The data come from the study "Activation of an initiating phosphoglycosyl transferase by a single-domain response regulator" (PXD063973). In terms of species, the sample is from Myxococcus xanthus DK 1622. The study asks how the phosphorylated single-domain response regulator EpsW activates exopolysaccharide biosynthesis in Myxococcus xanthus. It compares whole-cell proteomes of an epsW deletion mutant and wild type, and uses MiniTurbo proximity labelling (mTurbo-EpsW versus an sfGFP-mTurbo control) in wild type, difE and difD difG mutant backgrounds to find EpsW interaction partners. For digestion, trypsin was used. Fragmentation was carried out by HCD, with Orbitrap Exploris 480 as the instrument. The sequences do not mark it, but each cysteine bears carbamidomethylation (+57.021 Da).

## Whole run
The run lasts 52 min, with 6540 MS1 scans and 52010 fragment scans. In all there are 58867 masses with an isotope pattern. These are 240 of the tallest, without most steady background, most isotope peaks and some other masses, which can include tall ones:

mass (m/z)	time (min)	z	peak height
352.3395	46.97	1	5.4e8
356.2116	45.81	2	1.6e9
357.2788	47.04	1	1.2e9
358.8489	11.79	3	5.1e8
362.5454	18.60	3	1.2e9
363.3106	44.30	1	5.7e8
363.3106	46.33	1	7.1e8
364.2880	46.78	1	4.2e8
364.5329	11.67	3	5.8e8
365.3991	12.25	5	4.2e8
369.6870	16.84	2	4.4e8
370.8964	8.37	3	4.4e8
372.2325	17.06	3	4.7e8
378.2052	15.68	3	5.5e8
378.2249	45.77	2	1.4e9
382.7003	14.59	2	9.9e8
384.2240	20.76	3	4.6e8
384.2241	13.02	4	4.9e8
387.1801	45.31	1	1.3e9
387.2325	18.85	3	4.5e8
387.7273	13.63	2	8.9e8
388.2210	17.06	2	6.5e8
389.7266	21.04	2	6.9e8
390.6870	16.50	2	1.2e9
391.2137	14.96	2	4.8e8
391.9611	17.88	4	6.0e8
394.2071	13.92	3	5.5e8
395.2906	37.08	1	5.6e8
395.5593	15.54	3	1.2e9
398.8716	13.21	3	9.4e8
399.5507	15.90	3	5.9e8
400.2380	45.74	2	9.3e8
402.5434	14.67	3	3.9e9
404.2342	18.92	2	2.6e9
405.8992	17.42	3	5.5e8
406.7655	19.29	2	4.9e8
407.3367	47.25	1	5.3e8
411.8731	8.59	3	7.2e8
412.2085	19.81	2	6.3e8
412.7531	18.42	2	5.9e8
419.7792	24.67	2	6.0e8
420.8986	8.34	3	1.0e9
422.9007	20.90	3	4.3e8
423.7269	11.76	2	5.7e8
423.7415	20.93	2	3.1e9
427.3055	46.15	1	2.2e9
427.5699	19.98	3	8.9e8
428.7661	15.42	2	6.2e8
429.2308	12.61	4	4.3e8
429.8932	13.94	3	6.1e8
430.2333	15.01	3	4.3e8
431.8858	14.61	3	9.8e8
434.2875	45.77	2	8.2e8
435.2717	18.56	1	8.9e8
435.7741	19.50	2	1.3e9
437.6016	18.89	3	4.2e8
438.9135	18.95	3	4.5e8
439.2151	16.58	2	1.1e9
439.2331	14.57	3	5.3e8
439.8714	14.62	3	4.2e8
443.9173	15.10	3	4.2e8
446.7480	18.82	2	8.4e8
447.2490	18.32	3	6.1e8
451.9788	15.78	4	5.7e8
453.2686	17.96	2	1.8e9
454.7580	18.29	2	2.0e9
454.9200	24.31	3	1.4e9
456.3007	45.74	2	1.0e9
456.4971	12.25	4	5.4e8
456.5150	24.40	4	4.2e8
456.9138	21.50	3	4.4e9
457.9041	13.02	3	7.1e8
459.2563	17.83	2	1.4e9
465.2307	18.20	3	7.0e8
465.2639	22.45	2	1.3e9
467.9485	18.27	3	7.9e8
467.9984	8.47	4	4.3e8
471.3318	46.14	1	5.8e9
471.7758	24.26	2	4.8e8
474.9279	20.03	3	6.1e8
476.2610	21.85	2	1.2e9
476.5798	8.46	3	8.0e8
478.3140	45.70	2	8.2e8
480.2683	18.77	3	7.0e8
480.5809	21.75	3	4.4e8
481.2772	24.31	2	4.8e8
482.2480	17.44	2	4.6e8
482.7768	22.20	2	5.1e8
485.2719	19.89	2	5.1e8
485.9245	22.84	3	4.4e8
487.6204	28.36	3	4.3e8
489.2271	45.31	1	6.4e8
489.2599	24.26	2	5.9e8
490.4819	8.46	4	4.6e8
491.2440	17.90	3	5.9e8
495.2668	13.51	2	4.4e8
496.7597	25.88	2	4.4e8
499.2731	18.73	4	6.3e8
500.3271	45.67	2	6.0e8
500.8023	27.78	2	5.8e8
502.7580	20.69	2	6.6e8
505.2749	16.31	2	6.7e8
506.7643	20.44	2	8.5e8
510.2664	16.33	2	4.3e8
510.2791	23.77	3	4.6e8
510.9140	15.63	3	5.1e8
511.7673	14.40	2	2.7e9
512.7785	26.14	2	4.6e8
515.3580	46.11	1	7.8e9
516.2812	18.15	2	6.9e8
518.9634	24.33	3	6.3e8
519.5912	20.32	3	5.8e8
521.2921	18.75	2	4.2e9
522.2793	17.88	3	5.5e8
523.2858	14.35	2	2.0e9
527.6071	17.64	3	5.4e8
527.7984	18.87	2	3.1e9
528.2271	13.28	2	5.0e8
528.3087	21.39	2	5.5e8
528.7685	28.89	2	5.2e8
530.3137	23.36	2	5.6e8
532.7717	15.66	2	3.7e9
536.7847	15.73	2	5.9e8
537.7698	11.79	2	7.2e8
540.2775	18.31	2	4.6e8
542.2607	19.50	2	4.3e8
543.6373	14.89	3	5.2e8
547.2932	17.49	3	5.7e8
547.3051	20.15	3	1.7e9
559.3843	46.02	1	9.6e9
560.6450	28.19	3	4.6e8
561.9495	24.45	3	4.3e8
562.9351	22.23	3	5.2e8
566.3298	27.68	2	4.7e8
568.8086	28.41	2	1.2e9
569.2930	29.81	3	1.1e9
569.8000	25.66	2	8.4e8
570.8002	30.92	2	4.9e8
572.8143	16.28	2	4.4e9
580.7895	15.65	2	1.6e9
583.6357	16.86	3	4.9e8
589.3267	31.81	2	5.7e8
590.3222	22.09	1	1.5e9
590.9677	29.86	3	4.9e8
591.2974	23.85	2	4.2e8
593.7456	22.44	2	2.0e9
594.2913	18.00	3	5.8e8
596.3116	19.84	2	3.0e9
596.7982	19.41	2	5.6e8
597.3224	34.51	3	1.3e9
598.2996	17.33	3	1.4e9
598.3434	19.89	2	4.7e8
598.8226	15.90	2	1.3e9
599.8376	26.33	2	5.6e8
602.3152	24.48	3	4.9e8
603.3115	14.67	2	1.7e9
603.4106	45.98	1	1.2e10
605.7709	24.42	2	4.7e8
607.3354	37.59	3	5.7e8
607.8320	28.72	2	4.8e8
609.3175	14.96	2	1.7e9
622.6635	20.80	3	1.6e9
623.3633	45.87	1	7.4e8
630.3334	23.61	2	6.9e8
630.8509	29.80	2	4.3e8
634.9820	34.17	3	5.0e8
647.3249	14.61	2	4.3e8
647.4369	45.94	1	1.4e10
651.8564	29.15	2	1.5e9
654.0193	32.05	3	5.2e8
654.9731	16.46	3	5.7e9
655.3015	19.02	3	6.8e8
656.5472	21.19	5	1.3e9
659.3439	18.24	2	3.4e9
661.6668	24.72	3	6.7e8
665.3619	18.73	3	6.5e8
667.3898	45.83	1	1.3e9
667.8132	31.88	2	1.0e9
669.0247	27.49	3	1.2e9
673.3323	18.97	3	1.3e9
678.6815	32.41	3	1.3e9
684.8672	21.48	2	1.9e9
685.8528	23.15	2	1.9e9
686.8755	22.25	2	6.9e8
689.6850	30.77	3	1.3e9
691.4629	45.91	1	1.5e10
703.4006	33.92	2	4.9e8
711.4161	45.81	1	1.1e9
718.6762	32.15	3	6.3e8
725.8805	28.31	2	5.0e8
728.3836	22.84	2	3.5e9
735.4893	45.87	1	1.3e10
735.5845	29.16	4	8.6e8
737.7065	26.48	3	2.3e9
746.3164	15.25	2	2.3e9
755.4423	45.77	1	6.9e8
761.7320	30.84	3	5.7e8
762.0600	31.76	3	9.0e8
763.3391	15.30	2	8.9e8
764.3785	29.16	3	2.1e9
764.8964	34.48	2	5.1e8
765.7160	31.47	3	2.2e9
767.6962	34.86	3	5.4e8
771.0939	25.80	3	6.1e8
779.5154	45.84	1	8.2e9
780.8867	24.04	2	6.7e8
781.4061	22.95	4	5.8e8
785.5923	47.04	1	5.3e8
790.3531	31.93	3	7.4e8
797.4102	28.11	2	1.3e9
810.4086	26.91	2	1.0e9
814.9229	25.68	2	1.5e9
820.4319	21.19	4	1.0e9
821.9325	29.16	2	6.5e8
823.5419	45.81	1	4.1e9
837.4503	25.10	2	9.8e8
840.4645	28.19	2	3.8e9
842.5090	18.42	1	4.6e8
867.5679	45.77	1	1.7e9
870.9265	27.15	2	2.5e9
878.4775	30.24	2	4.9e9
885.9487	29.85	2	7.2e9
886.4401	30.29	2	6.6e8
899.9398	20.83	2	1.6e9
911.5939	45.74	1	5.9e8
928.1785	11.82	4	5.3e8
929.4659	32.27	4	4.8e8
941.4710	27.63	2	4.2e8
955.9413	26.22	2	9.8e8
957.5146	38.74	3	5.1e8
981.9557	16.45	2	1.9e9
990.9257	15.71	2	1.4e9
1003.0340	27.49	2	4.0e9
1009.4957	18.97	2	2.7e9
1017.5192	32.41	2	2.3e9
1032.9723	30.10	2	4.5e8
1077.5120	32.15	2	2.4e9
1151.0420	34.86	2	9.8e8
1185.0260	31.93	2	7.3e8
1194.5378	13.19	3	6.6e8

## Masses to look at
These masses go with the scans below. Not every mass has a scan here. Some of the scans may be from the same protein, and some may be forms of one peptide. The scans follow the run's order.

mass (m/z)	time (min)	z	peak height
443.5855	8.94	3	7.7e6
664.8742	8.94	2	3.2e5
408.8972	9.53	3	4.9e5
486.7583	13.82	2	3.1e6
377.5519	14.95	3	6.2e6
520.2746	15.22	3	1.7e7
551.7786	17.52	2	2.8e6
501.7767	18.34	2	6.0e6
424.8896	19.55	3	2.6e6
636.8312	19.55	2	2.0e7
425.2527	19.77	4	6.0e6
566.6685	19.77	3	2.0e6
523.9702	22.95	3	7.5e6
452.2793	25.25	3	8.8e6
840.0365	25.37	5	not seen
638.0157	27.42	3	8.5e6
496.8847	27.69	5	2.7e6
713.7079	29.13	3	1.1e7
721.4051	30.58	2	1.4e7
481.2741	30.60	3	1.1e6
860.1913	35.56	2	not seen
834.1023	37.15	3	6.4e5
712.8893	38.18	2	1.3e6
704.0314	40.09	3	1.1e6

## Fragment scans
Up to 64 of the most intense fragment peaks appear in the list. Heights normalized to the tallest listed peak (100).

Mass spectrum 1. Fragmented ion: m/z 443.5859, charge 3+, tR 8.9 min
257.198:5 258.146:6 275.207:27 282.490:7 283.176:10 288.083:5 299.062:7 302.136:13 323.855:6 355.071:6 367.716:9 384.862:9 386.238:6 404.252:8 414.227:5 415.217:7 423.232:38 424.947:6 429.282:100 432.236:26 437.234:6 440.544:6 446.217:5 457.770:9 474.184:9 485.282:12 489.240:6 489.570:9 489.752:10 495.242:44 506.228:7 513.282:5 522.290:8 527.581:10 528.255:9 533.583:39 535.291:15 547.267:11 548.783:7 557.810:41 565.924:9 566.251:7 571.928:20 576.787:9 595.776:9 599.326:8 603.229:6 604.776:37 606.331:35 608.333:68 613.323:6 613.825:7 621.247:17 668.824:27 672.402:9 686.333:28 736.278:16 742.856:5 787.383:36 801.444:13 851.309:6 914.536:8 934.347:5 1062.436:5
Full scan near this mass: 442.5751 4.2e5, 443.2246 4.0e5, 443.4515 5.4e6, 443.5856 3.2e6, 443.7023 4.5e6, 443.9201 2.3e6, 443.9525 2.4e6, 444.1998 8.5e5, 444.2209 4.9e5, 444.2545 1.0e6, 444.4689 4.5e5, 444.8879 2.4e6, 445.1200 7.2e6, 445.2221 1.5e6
Proposed sequence: LTAEIEKDPGKK
Chance of being right: 99%
Peak labels: y2-H2O (257.198), y2 (275.207), PGK internal (283.176), TAE internal (302.136), b4 (415.217), y4 (429.282), y8(2+) (457.770), y9-H2O(2+) (513.282), y9(2+) (522.290), y10(2+) (557.810), y11-H2O(2+) (599.326), y11(2+) (608.333), y6 (672.402), y7 (801.444), y8 (914.536)

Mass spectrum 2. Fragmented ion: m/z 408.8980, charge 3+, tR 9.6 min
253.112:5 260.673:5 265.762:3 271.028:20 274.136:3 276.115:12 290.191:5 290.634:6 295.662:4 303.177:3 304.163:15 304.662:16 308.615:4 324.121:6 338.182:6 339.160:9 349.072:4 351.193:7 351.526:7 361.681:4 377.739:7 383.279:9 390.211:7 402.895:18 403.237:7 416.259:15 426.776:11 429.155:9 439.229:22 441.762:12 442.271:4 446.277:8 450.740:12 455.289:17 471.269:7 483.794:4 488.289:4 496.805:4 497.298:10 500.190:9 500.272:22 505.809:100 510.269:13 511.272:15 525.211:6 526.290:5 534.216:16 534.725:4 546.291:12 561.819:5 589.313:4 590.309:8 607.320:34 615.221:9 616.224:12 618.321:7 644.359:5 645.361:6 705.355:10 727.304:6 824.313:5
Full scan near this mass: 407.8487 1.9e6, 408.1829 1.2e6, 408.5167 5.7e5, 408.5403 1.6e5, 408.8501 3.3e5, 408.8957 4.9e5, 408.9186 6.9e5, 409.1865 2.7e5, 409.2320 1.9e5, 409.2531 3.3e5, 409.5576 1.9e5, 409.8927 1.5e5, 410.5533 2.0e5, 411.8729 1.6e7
Proposed sequence: RIIHSGDITGR
Chance of being right: 90%
Peak labels: b4(2+) (260.673), b3 (383.279), b7(2+) (390.211), p-H2O(3+) (402.895), y4 (446.277), y10-NH3(2+) (526.290), y6 (618.321), y7 (705.355)
Probably co-isolated: GHSM(+15.99)ADPATYR/3 at m/z 407.85, with y2 (338.182), b4 (429.155), y3 (439.229), y4 (510.269), y5 (607.320), b6 (615.221)

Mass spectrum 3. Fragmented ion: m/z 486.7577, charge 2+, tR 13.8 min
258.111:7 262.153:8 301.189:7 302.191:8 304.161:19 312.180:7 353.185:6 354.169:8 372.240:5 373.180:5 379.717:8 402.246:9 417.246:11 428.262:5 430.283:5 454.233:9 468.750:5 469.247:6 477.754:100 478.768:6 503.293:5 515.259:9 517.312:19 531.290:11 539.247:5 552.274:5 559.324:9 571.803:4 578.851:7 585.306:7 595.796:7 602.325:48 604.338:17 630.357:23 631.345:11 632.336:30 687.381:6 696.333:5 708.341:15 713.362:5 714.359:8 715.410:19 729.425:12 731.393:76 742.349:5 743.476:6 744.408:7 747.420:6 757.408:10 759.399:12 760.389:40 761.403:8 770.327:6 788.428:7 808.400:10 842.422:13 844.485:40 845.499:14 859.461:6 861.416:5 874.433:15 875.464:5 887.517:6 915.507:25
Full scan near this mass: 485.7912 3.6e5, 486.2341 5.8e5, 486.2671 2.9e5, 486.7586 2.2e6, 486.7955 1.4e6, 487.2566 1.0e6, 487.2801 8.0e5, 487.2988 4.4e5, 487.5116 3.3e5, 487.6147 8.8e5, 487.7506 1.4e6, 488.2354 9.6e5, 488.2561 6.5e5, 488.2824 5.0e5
Proposed sequence: QEIAEINR
Chance of being right: 65%
Also possible: none of these (35%)
Peak labels: b2 (258.111), b3-H2O (353.185), b3-NH3 (354.169), y3 (402.246), p-H2O(2+) (477.754), y4 (531.290), y5-NH3 (585.306), y5 (602.325), y6 (715.410)

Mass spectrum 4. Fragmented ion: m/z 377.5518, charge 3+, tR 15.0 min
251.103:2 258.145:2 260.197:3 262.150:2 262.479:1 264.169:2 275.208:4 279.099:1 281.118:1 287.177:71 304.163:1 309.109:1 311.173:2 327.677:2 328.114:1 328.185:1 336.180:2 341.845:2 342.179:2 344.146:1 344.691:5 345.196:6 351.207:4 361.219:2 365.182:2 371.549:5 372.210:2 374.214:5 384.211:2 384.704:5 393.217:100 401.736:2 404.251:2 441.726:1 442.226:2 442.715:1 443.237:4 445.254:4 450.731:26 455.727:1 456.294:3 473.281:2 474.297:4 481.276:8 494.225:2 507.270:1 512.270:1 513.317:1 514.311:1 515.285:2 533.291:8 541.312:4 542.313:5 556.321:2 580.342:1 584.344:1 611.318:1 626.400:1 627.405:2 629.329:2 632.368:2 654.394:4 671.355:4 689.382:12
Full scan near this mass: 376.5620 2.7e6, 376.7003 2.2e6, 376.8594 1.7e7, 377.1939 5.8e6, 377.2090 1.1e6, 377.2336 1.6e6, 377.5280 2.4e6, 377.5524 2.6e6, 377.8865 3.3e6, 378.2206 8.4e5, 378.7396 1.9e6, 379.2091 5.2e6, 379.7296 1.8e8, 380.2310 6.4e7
Proposed sequence: QISLGVEEKK
Chance of being right: 99%
Peak labels: y4-H2O(2+) (258.145), y2 (275.208), b3-H2O (311.173), y6(2+) (345.196), p-H2O(3+) (371.549), y7(2+) (401.736), y3 (404.251), y8(2+) (445.254), b5-H2O (481.276), y4-H2O (515.285), y4 (533.291), b6-H2O (580.342), y5 (632.368), y6 (689.382)
Probably co-isolated: ARDVVIVGAAR/3 at m/z 376.23, with y4 (374.214), y5 (473.281), b5 (541.312), b6 (654.394)

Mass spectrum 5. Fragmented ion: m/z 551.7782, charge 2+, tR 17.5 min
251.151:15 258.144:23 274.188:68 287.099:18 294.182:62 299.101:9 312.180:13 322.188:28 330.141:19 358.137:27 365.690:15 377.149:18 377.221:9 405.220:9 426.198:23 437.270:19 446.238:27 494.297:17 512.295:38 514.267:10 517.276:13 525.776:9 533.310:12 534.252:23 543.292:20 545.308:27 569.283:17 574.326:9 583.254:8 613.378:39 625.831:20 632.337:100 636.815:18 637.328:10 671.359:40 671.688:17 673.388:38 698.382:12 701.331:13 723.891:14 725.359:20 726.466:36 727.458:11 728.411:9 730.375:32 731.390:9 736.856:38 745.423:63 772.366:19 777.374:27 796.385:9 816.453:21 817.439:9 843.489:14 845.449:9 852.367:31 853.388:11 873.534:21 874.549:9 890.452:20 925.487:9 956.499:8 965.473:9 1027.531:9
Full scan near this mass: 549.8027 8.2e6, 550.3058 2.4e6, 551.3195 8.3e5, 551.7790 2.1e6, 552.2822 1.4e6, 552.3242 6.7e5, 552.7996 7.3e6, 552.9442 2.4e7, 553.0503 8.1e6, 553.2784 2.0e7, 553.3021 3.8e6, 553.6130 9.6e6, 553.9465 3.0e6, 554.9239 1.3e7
Proposed sequence: GDNALSVGDVR
Chance of being right: 99%
Peak labels: y2 (274.188), b3 (287.099), a4 (330.141), b4 (358.137), y4 (446.238), y10-H2O(2+) (514.267), y5 (545.308), y6 (632.337), y7 (745.423), y8 (816.453)

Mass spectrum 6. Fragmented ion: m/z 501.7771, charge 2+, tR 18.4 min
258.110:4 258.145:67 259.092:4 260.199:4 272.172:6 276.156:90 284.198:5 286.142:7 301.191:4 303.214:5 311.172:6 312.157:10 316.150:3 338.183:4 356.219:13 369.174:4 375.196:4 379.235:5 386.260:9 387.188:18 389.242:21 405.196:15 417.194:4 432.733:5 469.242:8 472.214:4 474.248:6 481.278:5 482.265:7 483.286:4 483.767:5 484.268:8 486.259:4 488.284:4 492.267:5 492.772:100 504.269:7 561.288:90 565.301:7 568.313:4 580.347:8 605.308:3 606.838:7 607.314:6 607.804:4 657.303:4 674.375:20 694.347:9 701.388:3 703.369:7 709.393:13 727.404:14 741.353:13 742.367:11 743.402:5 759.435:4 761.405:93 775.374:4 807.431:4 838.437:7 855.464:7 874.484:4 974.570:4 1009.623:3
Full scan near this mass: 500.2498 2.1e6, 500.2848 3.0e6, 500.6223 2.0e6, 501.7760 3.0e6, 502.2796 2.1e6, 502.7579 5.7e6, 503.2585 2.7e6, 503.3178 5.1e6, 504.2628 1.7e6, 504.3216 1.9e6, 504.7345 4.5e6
Compared with scan 4, the neutral mass is about 128.09 Da lighter. Shifted by that mass: that scan's y3 to 276.156 (y2 here), y4 to 405.196 (y3 here), y5 to 504.269 (y4 here), y6 to 561.288 (y5 here).
Proposed sequence: QISLGVEEK
Chance of being right: 99%
Peak labels: y2-H2O (258.145), EE internal (259.092), y2 (276.156), GVE internal (286.142), a3 (301.191), b3-H2O (311.172), b3-NH3 (312.157), y3-H2O (387.188), y3 (405.196), b5-H2O (481.278), b5-NH3 (482.265), y4-H2O (486.259), p-H2O(2+) (492.772), y4 (504.269), y5 (561.288), b6-H2O (580.347), y6 (674.375), b7-H2O (709.393), b7 (727.404), y7-H2O (743.402), y7 (761.405), b8-H2O (838.437), y8 (874.484)

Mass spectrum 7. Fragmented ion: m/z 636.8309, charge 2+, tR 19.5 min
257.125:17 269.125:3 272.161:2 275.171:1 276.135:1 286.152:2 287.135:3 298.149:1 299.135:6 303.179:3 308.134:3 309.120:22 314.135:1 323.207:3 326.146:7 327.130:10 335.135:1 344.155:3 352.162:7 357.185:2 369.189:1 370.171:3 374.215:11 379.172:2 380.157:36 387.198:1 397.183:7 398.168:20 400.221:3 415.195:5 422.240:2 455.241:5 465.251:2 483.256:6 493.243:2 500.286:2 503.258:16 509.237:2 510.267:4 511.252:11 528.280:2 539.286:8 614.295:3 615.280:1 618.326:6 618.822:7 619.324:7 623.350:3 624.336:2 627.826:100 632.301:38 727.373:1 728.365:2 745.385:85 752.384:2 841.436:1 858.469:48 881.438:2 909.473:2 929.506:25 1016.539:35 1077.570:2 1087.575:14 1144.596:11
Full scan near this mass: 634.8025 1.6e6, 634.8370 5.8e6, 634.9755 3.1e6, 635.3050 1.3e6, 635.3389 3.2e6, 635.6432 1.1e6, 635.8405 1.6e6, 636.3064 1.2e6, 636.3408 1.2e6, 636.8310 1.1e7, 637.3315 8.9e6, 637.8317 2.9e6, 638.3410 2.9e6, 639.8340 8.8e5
Proposed sequence: QGASAILEEAQR
Chance of being right: 99%
Peak labels: b3 (257.125), SAI internal (272.161), y2-NH3 (286.152), GASA internal (287.135), y2 (303.179), b4-H2O (326.146), b4-NH3 (327.130), b4 (344.155), y3-NH3 (357.185), y3 (374.215), a5 (387.198), b5-H2O (397.183), b5-NH3 (398.168), b5 (415.195), a6 (500.286), y4 (503.258), b6-H2O (510.267), b6-NH3 (511.252), b6 (528.280), y5-H2O (614.295), y5-NH3 (615.280), b7-H2O (623.350), b7-NH3 (624.336), p-H2O(2+) (627.826), y5 (632.301), y6-H2O (727.373), y6-NH3 (728.365), y6 (745.385), y7-NH3 (841.436), y7 (858.469), b9-H2O (881.438), y8 (929.506), y9 (1016.539), y10 (1087.575), y11 (1144.596)

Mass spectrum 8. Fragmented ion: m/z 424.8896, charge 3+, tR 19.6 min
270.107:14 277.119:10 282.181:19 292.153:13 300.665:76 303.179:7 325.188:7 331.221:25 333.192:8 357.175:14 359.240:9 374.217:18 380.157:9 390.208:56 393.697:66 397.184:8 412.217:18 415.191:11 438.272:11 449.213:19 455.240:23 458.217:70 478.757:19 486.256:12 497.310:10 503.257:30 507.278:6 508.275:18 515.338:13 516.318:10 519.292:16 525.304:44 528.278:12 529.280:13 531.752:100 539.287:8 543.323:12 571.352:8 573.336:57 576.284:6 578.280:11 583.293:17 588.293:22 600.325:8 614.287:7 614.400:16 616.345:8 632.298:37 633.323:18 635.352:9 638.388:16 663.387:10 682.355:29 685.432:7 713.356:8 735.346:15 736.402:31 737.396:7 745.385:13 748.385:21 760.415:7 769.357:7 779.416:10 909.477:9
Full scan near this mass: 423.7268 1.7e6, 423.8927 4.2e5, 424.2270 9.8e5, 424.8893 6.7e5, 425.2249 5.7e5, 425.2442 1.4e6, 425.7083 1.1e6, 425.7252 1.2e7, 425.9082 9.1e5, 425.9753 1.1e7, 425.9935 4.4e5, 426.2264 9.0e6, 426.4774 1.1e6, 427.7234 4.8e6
The same neutral mass as scan 7, in a different charge state and at about the same time. Shared peaks include scan 7's b5, b6, y2, y3, y4, y5 and y6.
Proposed sequence: QGASAILEEAQR
Chance of being right: 90%
Peak labels: y2 (303.179), y3 (374.217), b5-H2O (397.184), b5 (415.191), y4 (503.257), b6 (528.278), y5-H2O (614.287), y5 (632.298), y6 (745.385)
Probably co-isolated: DKPAILFEGEPGDRR/4 at m/z 425.72, with y2 (331.221), b4 (412.217), b5 (525.304), y5 (600.325), b6 (638.388)

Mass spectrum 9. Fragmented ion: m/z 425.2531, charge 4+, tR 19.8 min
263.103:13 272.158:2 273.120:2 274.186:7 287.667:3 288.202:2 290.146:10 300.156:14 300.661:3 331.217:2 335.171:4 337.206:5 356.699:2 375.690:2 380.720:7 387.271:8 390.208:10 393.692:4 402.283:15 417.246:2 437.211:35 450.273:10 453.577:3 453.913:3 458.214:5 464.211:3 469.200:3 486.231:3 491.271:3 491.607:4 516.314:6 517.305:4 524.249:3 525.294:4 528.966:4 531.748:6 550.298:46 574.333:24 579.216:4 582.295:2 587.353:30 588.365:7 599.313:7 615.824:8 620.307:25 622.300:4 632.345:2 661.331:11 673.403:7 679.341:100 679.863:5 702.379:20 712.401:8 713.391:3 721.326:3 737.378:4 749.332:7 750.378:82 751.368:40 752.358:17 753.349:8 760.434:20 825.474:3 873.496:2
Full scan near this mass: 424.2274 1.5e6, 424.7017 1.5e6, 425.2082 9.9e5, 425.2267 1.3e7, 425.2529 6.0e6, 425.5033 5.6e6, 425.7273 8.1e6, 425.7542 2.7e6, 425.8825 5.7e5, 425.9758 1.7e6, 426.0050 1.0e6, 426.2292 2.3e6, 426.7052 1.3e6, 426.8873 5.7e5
Proposed sequence: ILLKGDNALSVGDVRK
Chance of being right: 99%
Peak labels: y5(2+) (287.667), y6(2+) (337.206), y7(2+) (380.720), y3 (402.283), y13(3+) (453.577), y13(3+) 13C (453.913), y14(3+) (491.271), y14(3+) 13C (491.607), y4 (517.305), y15(3+) (528.966), y5 (574.333), y12(2+) (615.824), y6 (673.403), y13(2+) (679.863), y7 (760.434), b8 (825.474)
Probably co-isolated: VAELFDR/2 at m/z 425.23, with y2 (290.146), b3 (300.156), y3 (437.211), y4 (550.298), y5 (679.341), y6 (750.378)

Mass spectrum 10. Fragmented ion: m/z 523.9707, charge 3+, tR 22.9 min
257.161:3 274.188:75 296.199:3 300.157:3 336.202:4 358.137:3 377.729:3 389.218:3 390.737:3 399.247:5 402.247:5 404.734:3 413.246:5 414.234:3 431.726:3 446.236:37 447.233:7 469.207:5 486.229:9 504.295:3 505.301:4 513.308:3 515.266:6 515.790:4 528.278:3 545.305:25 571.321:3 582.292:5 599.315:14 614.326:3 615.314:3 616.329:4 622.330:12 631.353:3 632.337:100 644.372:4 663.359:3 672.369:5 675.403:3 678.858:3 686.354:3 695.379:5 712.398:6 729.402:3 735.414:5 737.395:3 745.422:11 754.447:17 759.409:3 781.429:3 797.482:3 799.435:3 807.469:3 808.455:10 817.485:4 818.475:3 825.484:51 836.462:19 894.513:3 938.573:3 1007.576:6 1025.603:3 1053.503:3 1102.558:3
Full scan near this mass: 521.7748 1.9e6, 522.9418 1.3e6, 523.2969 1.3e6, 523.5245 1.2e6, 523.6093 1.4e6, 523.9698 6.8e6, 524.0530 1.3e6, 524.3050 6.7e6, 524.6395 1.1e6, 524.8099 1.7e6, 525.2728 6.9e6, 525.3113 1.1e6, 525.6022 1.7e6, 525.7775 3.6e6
Against scan 9, this peptide measures about 128.09 Da lighter. Shared peaks include that scan's b8. Shifted by that mass: that scan's y3 to 274.188 (y2 here), y4 to 389.218 (y3 here), y5 to 446.236 (y4 here), y6 to 545.305 (y5 here), y7 to 632.337 (y6 here).
Proposed sequence: ILLKGDNALSVGDVR
Chance of being right: 99%
Peak labels: y2-NH3 (257.161), y2 (274.188), GDNA internal (358.137), b7(2+) (377.729), y3 (389.218), b8-NH3(2+) (404.734), b8(2+) (413.246), LKGD internal (414.234), y4 (446.236), b10-H2O(2+) (504.295), b10(2+) (513.308), y5-NH3 (528.278), y5 (545.305), y6-H2O (614.326), y6-NH3 (615.314), y6 (632.337), y13-H2O(2+) (663.359), y13(2+) (672.369), y7 (745.422), b7 (754.447), y8-NH3 (799.435), b8-H2O (807.469), b8-NH3 (808.455), b8 (825.484), b9 (938.573), b10 (1025.603), y11 (1102.558)

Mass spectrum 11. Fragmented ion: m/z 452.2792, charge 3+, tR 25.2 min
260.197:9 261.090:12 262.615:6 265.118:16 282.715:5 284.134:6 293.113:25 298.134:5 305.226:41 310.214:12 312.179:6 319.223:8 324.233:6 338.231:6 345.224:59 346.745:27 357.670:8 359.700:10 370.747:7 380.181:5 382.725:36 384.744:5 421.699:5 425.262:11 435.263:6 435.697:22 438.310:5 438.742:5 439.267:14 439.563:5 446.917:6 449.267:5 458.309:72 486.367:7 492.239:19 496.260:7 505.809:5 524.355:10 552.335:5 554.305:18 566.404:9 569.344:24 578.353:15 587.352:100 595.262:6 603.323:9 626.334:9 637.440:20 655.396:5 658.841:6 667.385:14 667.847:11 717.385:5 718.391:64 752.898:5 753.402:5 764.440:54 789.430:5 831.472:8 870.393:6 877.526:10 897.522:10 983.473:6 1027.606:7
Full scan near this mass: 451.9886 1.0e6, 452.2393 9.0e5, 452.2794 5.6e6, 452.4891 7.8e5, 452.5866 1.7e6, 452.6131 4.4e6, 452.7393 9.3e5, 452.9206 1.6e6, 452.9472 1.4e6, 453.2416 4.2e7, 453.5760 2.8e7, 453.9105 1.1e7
Proposed sequence: AKKPVLMELIGR
Chance of being right: 99%
Peak labels: ME internal (261.090), b6-H2O(2+) (310.214), b6(2+) (319.223), y3 (345.224), y6(2+) (359.700), b7(2+) (384.744), KPVL internal (438.310), b8(2+) (449.267), y4 (458.309), b9(2+) (505.809), b5 (524.355), y5-H2O (569.344), y10(2+) (578.353), y5 (587.352), b6 (637.440), y6 (718.391), y7 (831.472), b8 (897.522), y9 (1027.606)
Probably co-isolated: STYELPLELHR/3 at m/z 453.24, with y2 (312.179), y3 (425.262), y4 (554.305), y5 (667.385), y6 (764.440), y7 (877.526)

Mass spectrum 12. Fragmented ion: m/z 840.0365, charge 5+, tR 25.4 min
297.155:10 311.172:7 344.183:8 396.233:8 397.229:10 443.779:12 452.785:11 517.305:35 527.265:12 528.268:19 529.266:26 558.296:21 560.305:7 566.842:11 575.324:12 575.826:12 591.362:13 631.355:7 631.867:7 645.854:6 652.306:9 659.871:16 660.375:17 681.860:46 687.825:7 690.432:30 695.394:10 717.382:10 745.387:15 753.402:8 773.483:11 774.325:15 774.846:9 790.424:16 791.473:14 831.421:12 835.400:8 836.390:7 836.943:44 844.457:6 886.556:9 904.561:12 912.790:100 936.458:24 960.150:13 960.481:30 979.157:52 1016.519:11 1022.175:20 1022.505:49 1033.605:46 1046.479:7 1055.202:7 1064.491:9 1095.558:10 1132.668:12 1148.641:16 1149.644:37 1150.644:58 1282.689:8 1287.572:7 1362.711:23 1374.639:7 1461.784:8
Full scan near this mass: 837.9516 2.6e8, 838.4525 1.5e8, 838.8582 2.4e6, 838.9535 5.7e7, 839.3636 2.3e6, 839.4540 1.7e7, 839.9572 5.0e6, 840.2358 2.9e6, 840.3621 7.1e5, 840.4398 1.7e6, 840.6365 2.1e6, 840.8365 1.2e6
Proposed sequence: unknown

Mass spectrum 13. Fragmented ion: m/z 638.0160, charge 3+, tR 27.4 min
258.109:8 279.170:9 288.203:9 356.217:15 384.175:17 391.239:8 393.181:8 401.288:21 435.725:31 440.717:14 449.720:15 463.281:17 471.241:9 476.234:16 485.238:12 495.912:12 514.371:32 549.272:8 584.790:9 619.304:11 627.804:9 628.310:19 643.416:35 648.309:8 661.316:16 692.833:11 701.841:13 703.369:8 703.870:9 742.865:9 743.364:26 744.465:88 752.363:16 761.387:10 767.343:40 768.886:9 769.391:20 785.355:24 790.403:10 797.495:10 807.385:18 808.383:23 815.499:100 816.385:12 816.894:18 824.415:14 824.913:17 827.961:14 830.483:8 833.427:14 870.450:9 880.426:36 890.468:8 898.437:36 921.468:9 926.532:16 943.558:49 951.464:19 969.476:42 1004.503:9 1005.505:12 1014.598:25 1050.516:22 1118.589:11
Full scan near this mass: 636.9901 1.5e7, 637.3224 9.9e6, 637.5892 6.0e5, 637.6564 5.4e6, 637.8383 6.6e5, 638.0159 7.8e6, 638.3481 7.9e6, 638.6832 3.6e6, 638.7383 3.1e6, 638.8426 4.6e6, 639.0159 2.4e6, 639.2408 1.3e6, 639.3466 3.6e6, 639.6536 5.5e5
Proposed sequence: EQGRQEGLAQATEIILR
Chance of being right: 99%
Peak labels: b2 (258.109), y2 (288.203), b7-H2O(2+) (384.175), b7(2+) (393.181), y3 (401.288), b8-H2O(2+) (440.717), b8(2+) (449.720), y8-H2O(2+) (463.281), b9-H2O(2+) (476.234), b9(2+) (485.238), y4 (514.371), b10(2+) (549.272), b11(2+) (584.790), y5 (643.416), y6 (744.465), b7-H2O (767.343), b7 (785.355), y7-H2O (797.495), y7 (815.499), y15(2+) (827.961), a8 (870.450), b8-H2O (880.426), b8 (898.437), y8-NH3 (926.532), y8 (943.558), b9-H2O (951.464), b9 (969.476), y9 (1014.598)
Probably co-isolated: IIEIFGPESSGK/2 at m/z 638.84, with b3 (356.217), y7 (661.316), y8 (808.383), y9 (921.468), y10 (1050.516)

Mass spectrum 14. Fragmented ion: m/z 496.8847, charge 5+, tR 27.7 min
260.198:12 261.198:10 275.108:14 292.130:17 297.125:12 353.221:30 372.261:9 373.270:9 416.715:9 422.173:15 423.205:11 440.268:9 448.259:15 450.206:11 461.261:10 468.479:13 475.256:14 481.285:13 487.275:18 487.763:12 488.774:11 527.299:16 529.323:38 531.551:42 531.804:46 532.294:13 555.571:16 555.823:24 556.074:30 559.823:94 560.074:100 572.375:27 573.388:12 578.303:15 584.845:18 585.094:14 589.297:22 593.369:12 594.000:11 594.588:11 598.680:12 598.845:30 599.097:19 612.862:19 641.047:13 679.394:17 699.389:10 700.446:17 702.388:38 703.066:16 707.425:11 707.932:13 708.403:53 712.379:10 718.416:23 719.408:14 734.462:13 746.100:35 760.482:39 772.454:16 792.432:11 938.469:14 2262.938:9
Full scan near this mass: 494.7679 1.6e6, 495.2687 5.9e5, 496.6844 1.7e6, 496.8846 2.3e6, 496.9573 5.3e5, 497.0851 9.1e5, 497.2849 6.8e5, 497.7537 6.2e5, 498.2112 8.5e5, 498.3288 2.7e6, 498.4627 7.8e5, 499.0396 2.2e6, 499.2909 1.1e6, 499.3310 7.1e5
Proposed sequence: none found

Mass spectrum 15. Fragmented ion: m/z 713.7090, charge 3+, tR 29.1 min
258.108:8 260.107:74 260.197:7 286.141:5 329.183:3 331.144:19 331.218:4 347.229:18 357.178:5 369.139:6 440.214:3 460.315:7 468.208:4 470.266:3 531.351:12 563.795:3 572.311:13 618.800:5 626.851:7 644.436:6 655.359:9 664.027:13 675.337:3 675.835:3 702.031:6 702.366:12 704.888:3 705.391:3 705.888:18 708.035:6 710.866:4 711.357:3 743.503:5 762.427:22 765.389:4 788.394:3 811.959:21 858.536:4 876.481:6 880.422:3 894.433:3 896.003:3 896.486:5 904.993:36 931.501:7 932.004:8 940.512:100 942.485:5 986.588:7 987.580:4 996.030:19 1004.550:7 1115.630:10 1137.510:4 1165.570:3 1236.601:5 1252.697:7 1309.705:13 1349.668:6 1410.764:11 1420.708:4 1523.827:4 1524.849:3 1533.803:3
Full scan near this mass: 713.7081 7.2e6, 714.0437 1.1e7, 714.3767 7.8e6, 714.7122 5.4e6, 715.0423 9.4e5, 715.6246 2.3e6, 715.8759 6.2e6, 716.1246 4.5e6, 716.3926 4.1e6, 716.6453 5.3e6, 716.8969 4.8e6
Proposed sequence: MQAGEVLTGHEQDVIALSLK
Chance of being right: 99%
Peak labels: EQ internal (258.108), b2 (260.107), y2 (260.197), GEV internal (286.141), b3 (331.144), y3 (347.229), AGEV internal (357.178), y4 (460.315), y5 (531.351), y11(2+) (626.851), y6 (644.436), y12(2+) (655.359), y13(2+) (705.888), p-NH3(3+) (708.035), b7-H2O (711.357), y7 (743.503), y14(2+) (762.427), y15(2+) (811.959), y8 (858.536), y16(2+) (876.481), y17-NH3(2+) (896.486), y17(2+) (904.993), y18-H2O(2+) (931.501), y18-NH3(2+) (932.004), y18(2+) (940.512), y9 (986.588), y19-NH3(2+) (996.030), y19(2+) (1004.550), y10 (1115.630), y11 (1252.697), y12 (1309.705), y13 (1410.764)

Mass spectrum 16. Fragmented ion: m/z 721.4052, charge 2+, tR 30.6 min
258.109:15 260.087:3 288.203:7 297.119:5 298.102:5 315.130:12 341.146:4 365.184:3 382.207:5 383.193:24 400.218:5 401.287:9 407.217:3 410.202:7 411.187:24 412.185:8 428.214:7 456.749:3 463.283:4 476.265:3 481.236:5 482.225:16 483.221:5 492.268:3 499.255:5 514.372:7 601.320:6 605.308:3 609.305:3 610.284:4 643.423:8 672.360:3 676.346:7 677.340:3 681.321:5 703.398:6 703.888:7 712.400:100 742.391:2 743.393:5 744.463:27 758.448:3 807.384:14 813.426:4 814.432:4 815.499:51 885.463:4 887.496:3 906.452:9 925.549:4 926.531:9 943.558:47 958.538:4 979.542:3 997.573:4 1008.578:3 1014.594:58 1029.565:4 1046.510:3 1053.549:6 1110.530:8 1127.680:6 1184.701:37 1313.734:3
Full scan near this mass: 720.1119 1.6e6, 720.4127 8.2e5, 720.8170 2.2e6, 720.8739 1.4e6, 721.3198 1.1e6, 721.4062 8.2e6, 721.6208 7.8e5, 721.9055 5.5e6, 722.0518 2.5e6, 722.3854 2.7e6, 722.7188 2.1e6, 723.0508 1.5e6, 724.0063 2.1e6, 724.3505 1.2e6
Against scan 13, this peptide measures about 470.23 Da lighter. Shared peaks include scan 13's y2, y3, y4, y6, y7, y8 and y9. Moved by the same mass: scan 13's b7 to 315.130 (b3 here), b8 to 428.214 (b4 here), b9 to 499.255 (b5 here).
Proposed sequence: QEGLAQATEIILR
Chance of being right: 99%
Peak labels: b2 (258.109), y2 (288.203), b3-H2O (297.119), b3-NH3 (298.102), b3 (315.130), a4 (400.218), y3 (401.287), b4-H2O (410.202), b4-NH3 (411.187), b4 (428.214), b5-H2O (481.236), b5-NH3 (482.225), b5 (499.255), y4 (514.372), b6-H2O (609.305), b6-NH3 (610.284), b7-NH3 (681.321), p-H2O(2+) (712.400), y6 (744.463), y7 (815.499), y8-H2O (925.549), y8-NH3 (926.531), y8 (943.558), y9-NH3 (997.573), y9 (1014.594), y10 (1127.680), y11 (1184.701), y12 (1313.734)
Probably co-isolated: WGVSAAAVAVAAGPAAAAAPVEEK/3 at m/z 722.05, with y5 (601.320), y6 (672.360), b8 (742.391), y7 (743.393), b9 (813.426), y8 (814.432), y9 (885.463)

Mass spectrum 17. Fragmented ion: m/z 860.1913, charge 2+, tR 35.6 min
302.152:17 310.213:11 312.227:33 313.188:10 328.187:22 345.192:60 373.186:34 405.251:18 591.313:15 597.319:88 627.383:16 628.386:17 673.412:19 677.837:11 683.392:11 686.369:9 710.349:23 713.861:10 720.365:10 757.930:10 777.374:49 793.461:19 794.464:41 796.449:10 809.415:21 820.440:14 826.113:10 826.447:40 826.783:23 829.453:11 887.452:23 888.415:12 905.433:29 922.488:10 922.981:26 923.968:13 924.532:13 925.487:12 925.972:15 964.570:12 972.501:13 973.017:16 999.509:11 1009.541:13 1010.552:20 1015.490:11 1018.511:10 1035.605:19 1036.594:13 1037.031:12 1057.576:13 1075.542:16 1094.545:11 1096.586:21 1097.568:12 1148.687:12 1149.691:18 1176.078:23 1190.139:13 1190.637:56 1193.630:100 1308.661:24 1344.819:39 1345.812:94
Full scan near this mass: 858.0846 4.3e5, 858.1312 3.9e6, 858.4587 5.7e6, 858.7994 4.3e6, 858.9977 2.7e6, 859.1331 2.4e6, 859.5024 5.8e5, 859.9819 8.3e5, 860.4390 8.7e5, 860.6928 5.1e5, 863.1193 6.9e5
Proposed sequence: unassigned

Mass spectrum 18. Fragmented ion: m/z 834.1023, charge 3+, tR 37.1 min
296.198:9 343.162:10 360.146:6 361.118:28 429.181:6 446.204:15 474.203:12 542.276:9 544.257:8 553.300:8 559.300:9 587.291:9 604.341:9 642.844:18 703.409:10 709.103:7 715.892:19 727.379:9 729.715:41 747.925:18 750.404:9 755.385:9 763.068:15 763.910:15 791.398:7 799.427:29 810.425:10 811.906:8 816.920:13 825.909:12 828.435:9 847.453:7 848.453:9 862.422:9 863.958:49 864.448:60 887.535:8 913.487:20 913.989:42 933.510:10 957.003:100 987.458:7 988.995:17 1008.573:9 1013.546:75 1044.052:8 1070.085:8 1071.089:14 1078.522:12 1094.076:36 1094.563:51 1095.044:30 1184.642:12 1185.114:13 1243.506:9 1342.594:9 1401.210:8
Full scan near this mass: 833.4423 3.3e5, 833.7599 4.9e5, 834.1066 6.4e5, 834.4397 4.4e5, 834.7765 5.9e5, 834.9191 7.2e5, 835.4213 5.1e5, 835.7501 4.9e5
Proposed sequence: unassigned

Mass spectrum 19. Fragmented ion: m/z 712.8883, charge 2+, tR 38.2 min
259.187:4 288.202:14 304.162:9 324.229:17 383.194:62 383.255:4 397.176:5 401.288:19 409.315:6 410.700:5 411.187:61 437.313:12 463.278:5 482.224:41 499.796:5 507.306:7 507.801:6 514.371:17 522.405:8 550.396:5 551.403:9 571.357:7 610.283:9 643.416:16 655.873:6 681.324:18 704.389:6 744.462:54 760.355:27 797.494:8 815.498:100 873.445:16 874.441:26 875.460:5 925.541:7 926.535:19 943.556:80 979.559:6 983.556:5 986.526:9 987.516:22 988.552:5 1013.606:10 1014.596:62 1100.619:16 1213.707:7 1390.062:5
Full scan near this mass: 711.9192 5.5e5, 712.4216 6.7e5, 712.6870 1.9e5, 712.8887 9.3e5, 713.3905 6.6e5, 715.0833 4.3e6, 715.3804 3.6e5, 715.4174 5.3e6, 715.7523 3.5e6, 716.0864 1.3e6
Compared with scan 16, this peptide measures about 17.03 Da lighter. Recurring here: that scan's y2, y3, y4, y6, y7, y8 and y9. Moved by the same mass: that scan's b4 to 411.187, b5 to 482.224.
Proposed sequence: (-17.03)-QEGLAQATEIILR
Chance of being right: 99%
Peak labels: y2 (288.202), a4 (383.194), y3 (401.288), b4 (411.187), y8-H2O(2+) (463.278), b5 (482.224), y9(2+) (507.801), y4 (514.371), b6 (610.283), y5 (643.416), b7 (681.324), y6 (744.462), y7-H2O (797.494), y7 (815.498), y8-H2O (925.541), y8-NH3 (926.535), y8 (943.556), y9 (1014.596)
Probably co-isolated: LPLLLLGLNGDER/2 at m/z 711.92, with y2 (304.162), b3 (324.229), b4 (437.313), b5 (550.396), y7 (760.355), y8 (873.445), y9 (986.526)

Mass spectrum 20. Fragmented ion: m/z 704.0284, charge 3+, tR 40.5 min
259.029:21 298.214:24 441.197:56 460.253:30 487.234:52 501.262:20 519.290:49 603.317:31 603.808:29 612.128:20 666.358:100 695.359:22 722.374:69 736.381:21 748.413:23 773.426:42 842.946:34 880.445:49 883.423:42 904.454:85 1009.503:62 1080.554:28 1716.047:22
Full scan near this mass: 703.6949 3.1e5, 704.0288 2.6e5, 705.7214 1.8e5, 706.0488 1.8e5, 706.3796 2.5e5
Proposed sequence: no reliable match

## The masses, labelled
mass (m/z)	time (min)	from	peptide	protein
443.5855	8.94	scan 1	LTAEIEKDPGKK	Biopolymer transport protein, ExbD/TolR family (Q1DCB9)
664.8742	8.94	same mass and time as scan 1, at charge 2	LTAEIEKDPGKK	Biopolymer transport protein, ExbD/TolR family (Q1DCB9)
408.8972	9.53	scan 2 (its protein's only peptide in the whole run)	RIIHSGDITGR	nadB (rests on one peptide)
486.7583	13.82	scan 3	QEIAEINR (uncertain)	KRT6A of Homo sapiens (or a close relative), a contaminant, if the peptide is right
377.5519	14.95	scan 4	QISLGVEEKK	Biopolymer transport protein, ExbD/TolR family (Q1DCB9)
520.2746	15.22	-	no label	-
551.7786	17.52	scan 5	GDNALSVGDVR	Biopolymer transport protein, ExbD/TolR family (Q1DCB9)
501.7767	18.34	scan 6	QISLGVEEK	Biopolymer transport protein, ExbD/TolR family (Q1DCB9)
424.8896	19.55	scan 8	QGASAILEEAQR	Flagellar assembly protein FliH (Q1D9L2)
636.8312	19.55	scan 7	QGASAILEEAQR	Flagellar assembly protein FliH (Q1D9L2)
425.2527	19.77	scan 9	ILLKGDNALSVGDVRK	Biopolymer transport protein, ExbD/TolR family (Q1DCB9)
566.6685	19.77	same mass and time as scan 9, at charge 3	ILLKGDNALSVGDVRK	Biopolymer transport protein, ExbD/TolR family (Q1DCB9)
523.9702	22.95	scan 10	ILLKGDNALSVGDVR	Biopolymer transport protein, ExbD/TolR family (Q1DCB9)
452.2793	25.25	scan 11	AKKPVLMELIGR	Flagellar assembly protein FliH (Q1D9L2)
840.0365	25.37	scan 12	no label	-
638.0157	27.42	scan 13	EQGRQEGLAQATEIILR	Flagellar assembly protein FliH (Q1D9L2)
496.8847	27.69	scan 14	no label	-
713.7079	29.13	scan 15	MQAGEVLTGHEQDVIALSLK	Flagellar assembly protein FliH (Q1D9L2)
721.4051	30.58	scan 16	QEGLAQATEIILR	Flagellar assembly protein FliH (Q1D9L2)
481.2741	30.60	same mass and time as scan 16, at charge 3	QEGLAQATEIILR	Flagellar assembly protein FliH (Q1D9L2)
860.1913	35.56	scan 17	no label	-
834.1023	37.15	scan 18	no label	-
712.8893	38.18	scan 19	(-17.03)-QEGLAQATEIILR	Flagellar assembly protein FliH (Q1D9L2)
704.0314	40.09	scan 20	no label	-

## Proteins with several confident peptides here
- Scans 1, 4, 5, 6, 9 and 10: 6 peptides of Biopolymer transport protein, ExbD/TolR family (MXAN_1447, Q1DCB9). These scans cover residues 90-117 and 129-138 of its 138 residues.
- Scans 7, 8, 11, 13, 15, 16 and 19: 5 peptides of Flagellar assembly protein FliH (MXAN_2441, Q1D9L2). These scans cover residues 41-52, 74-90, 93-112 and 160-171 of its 223 residues.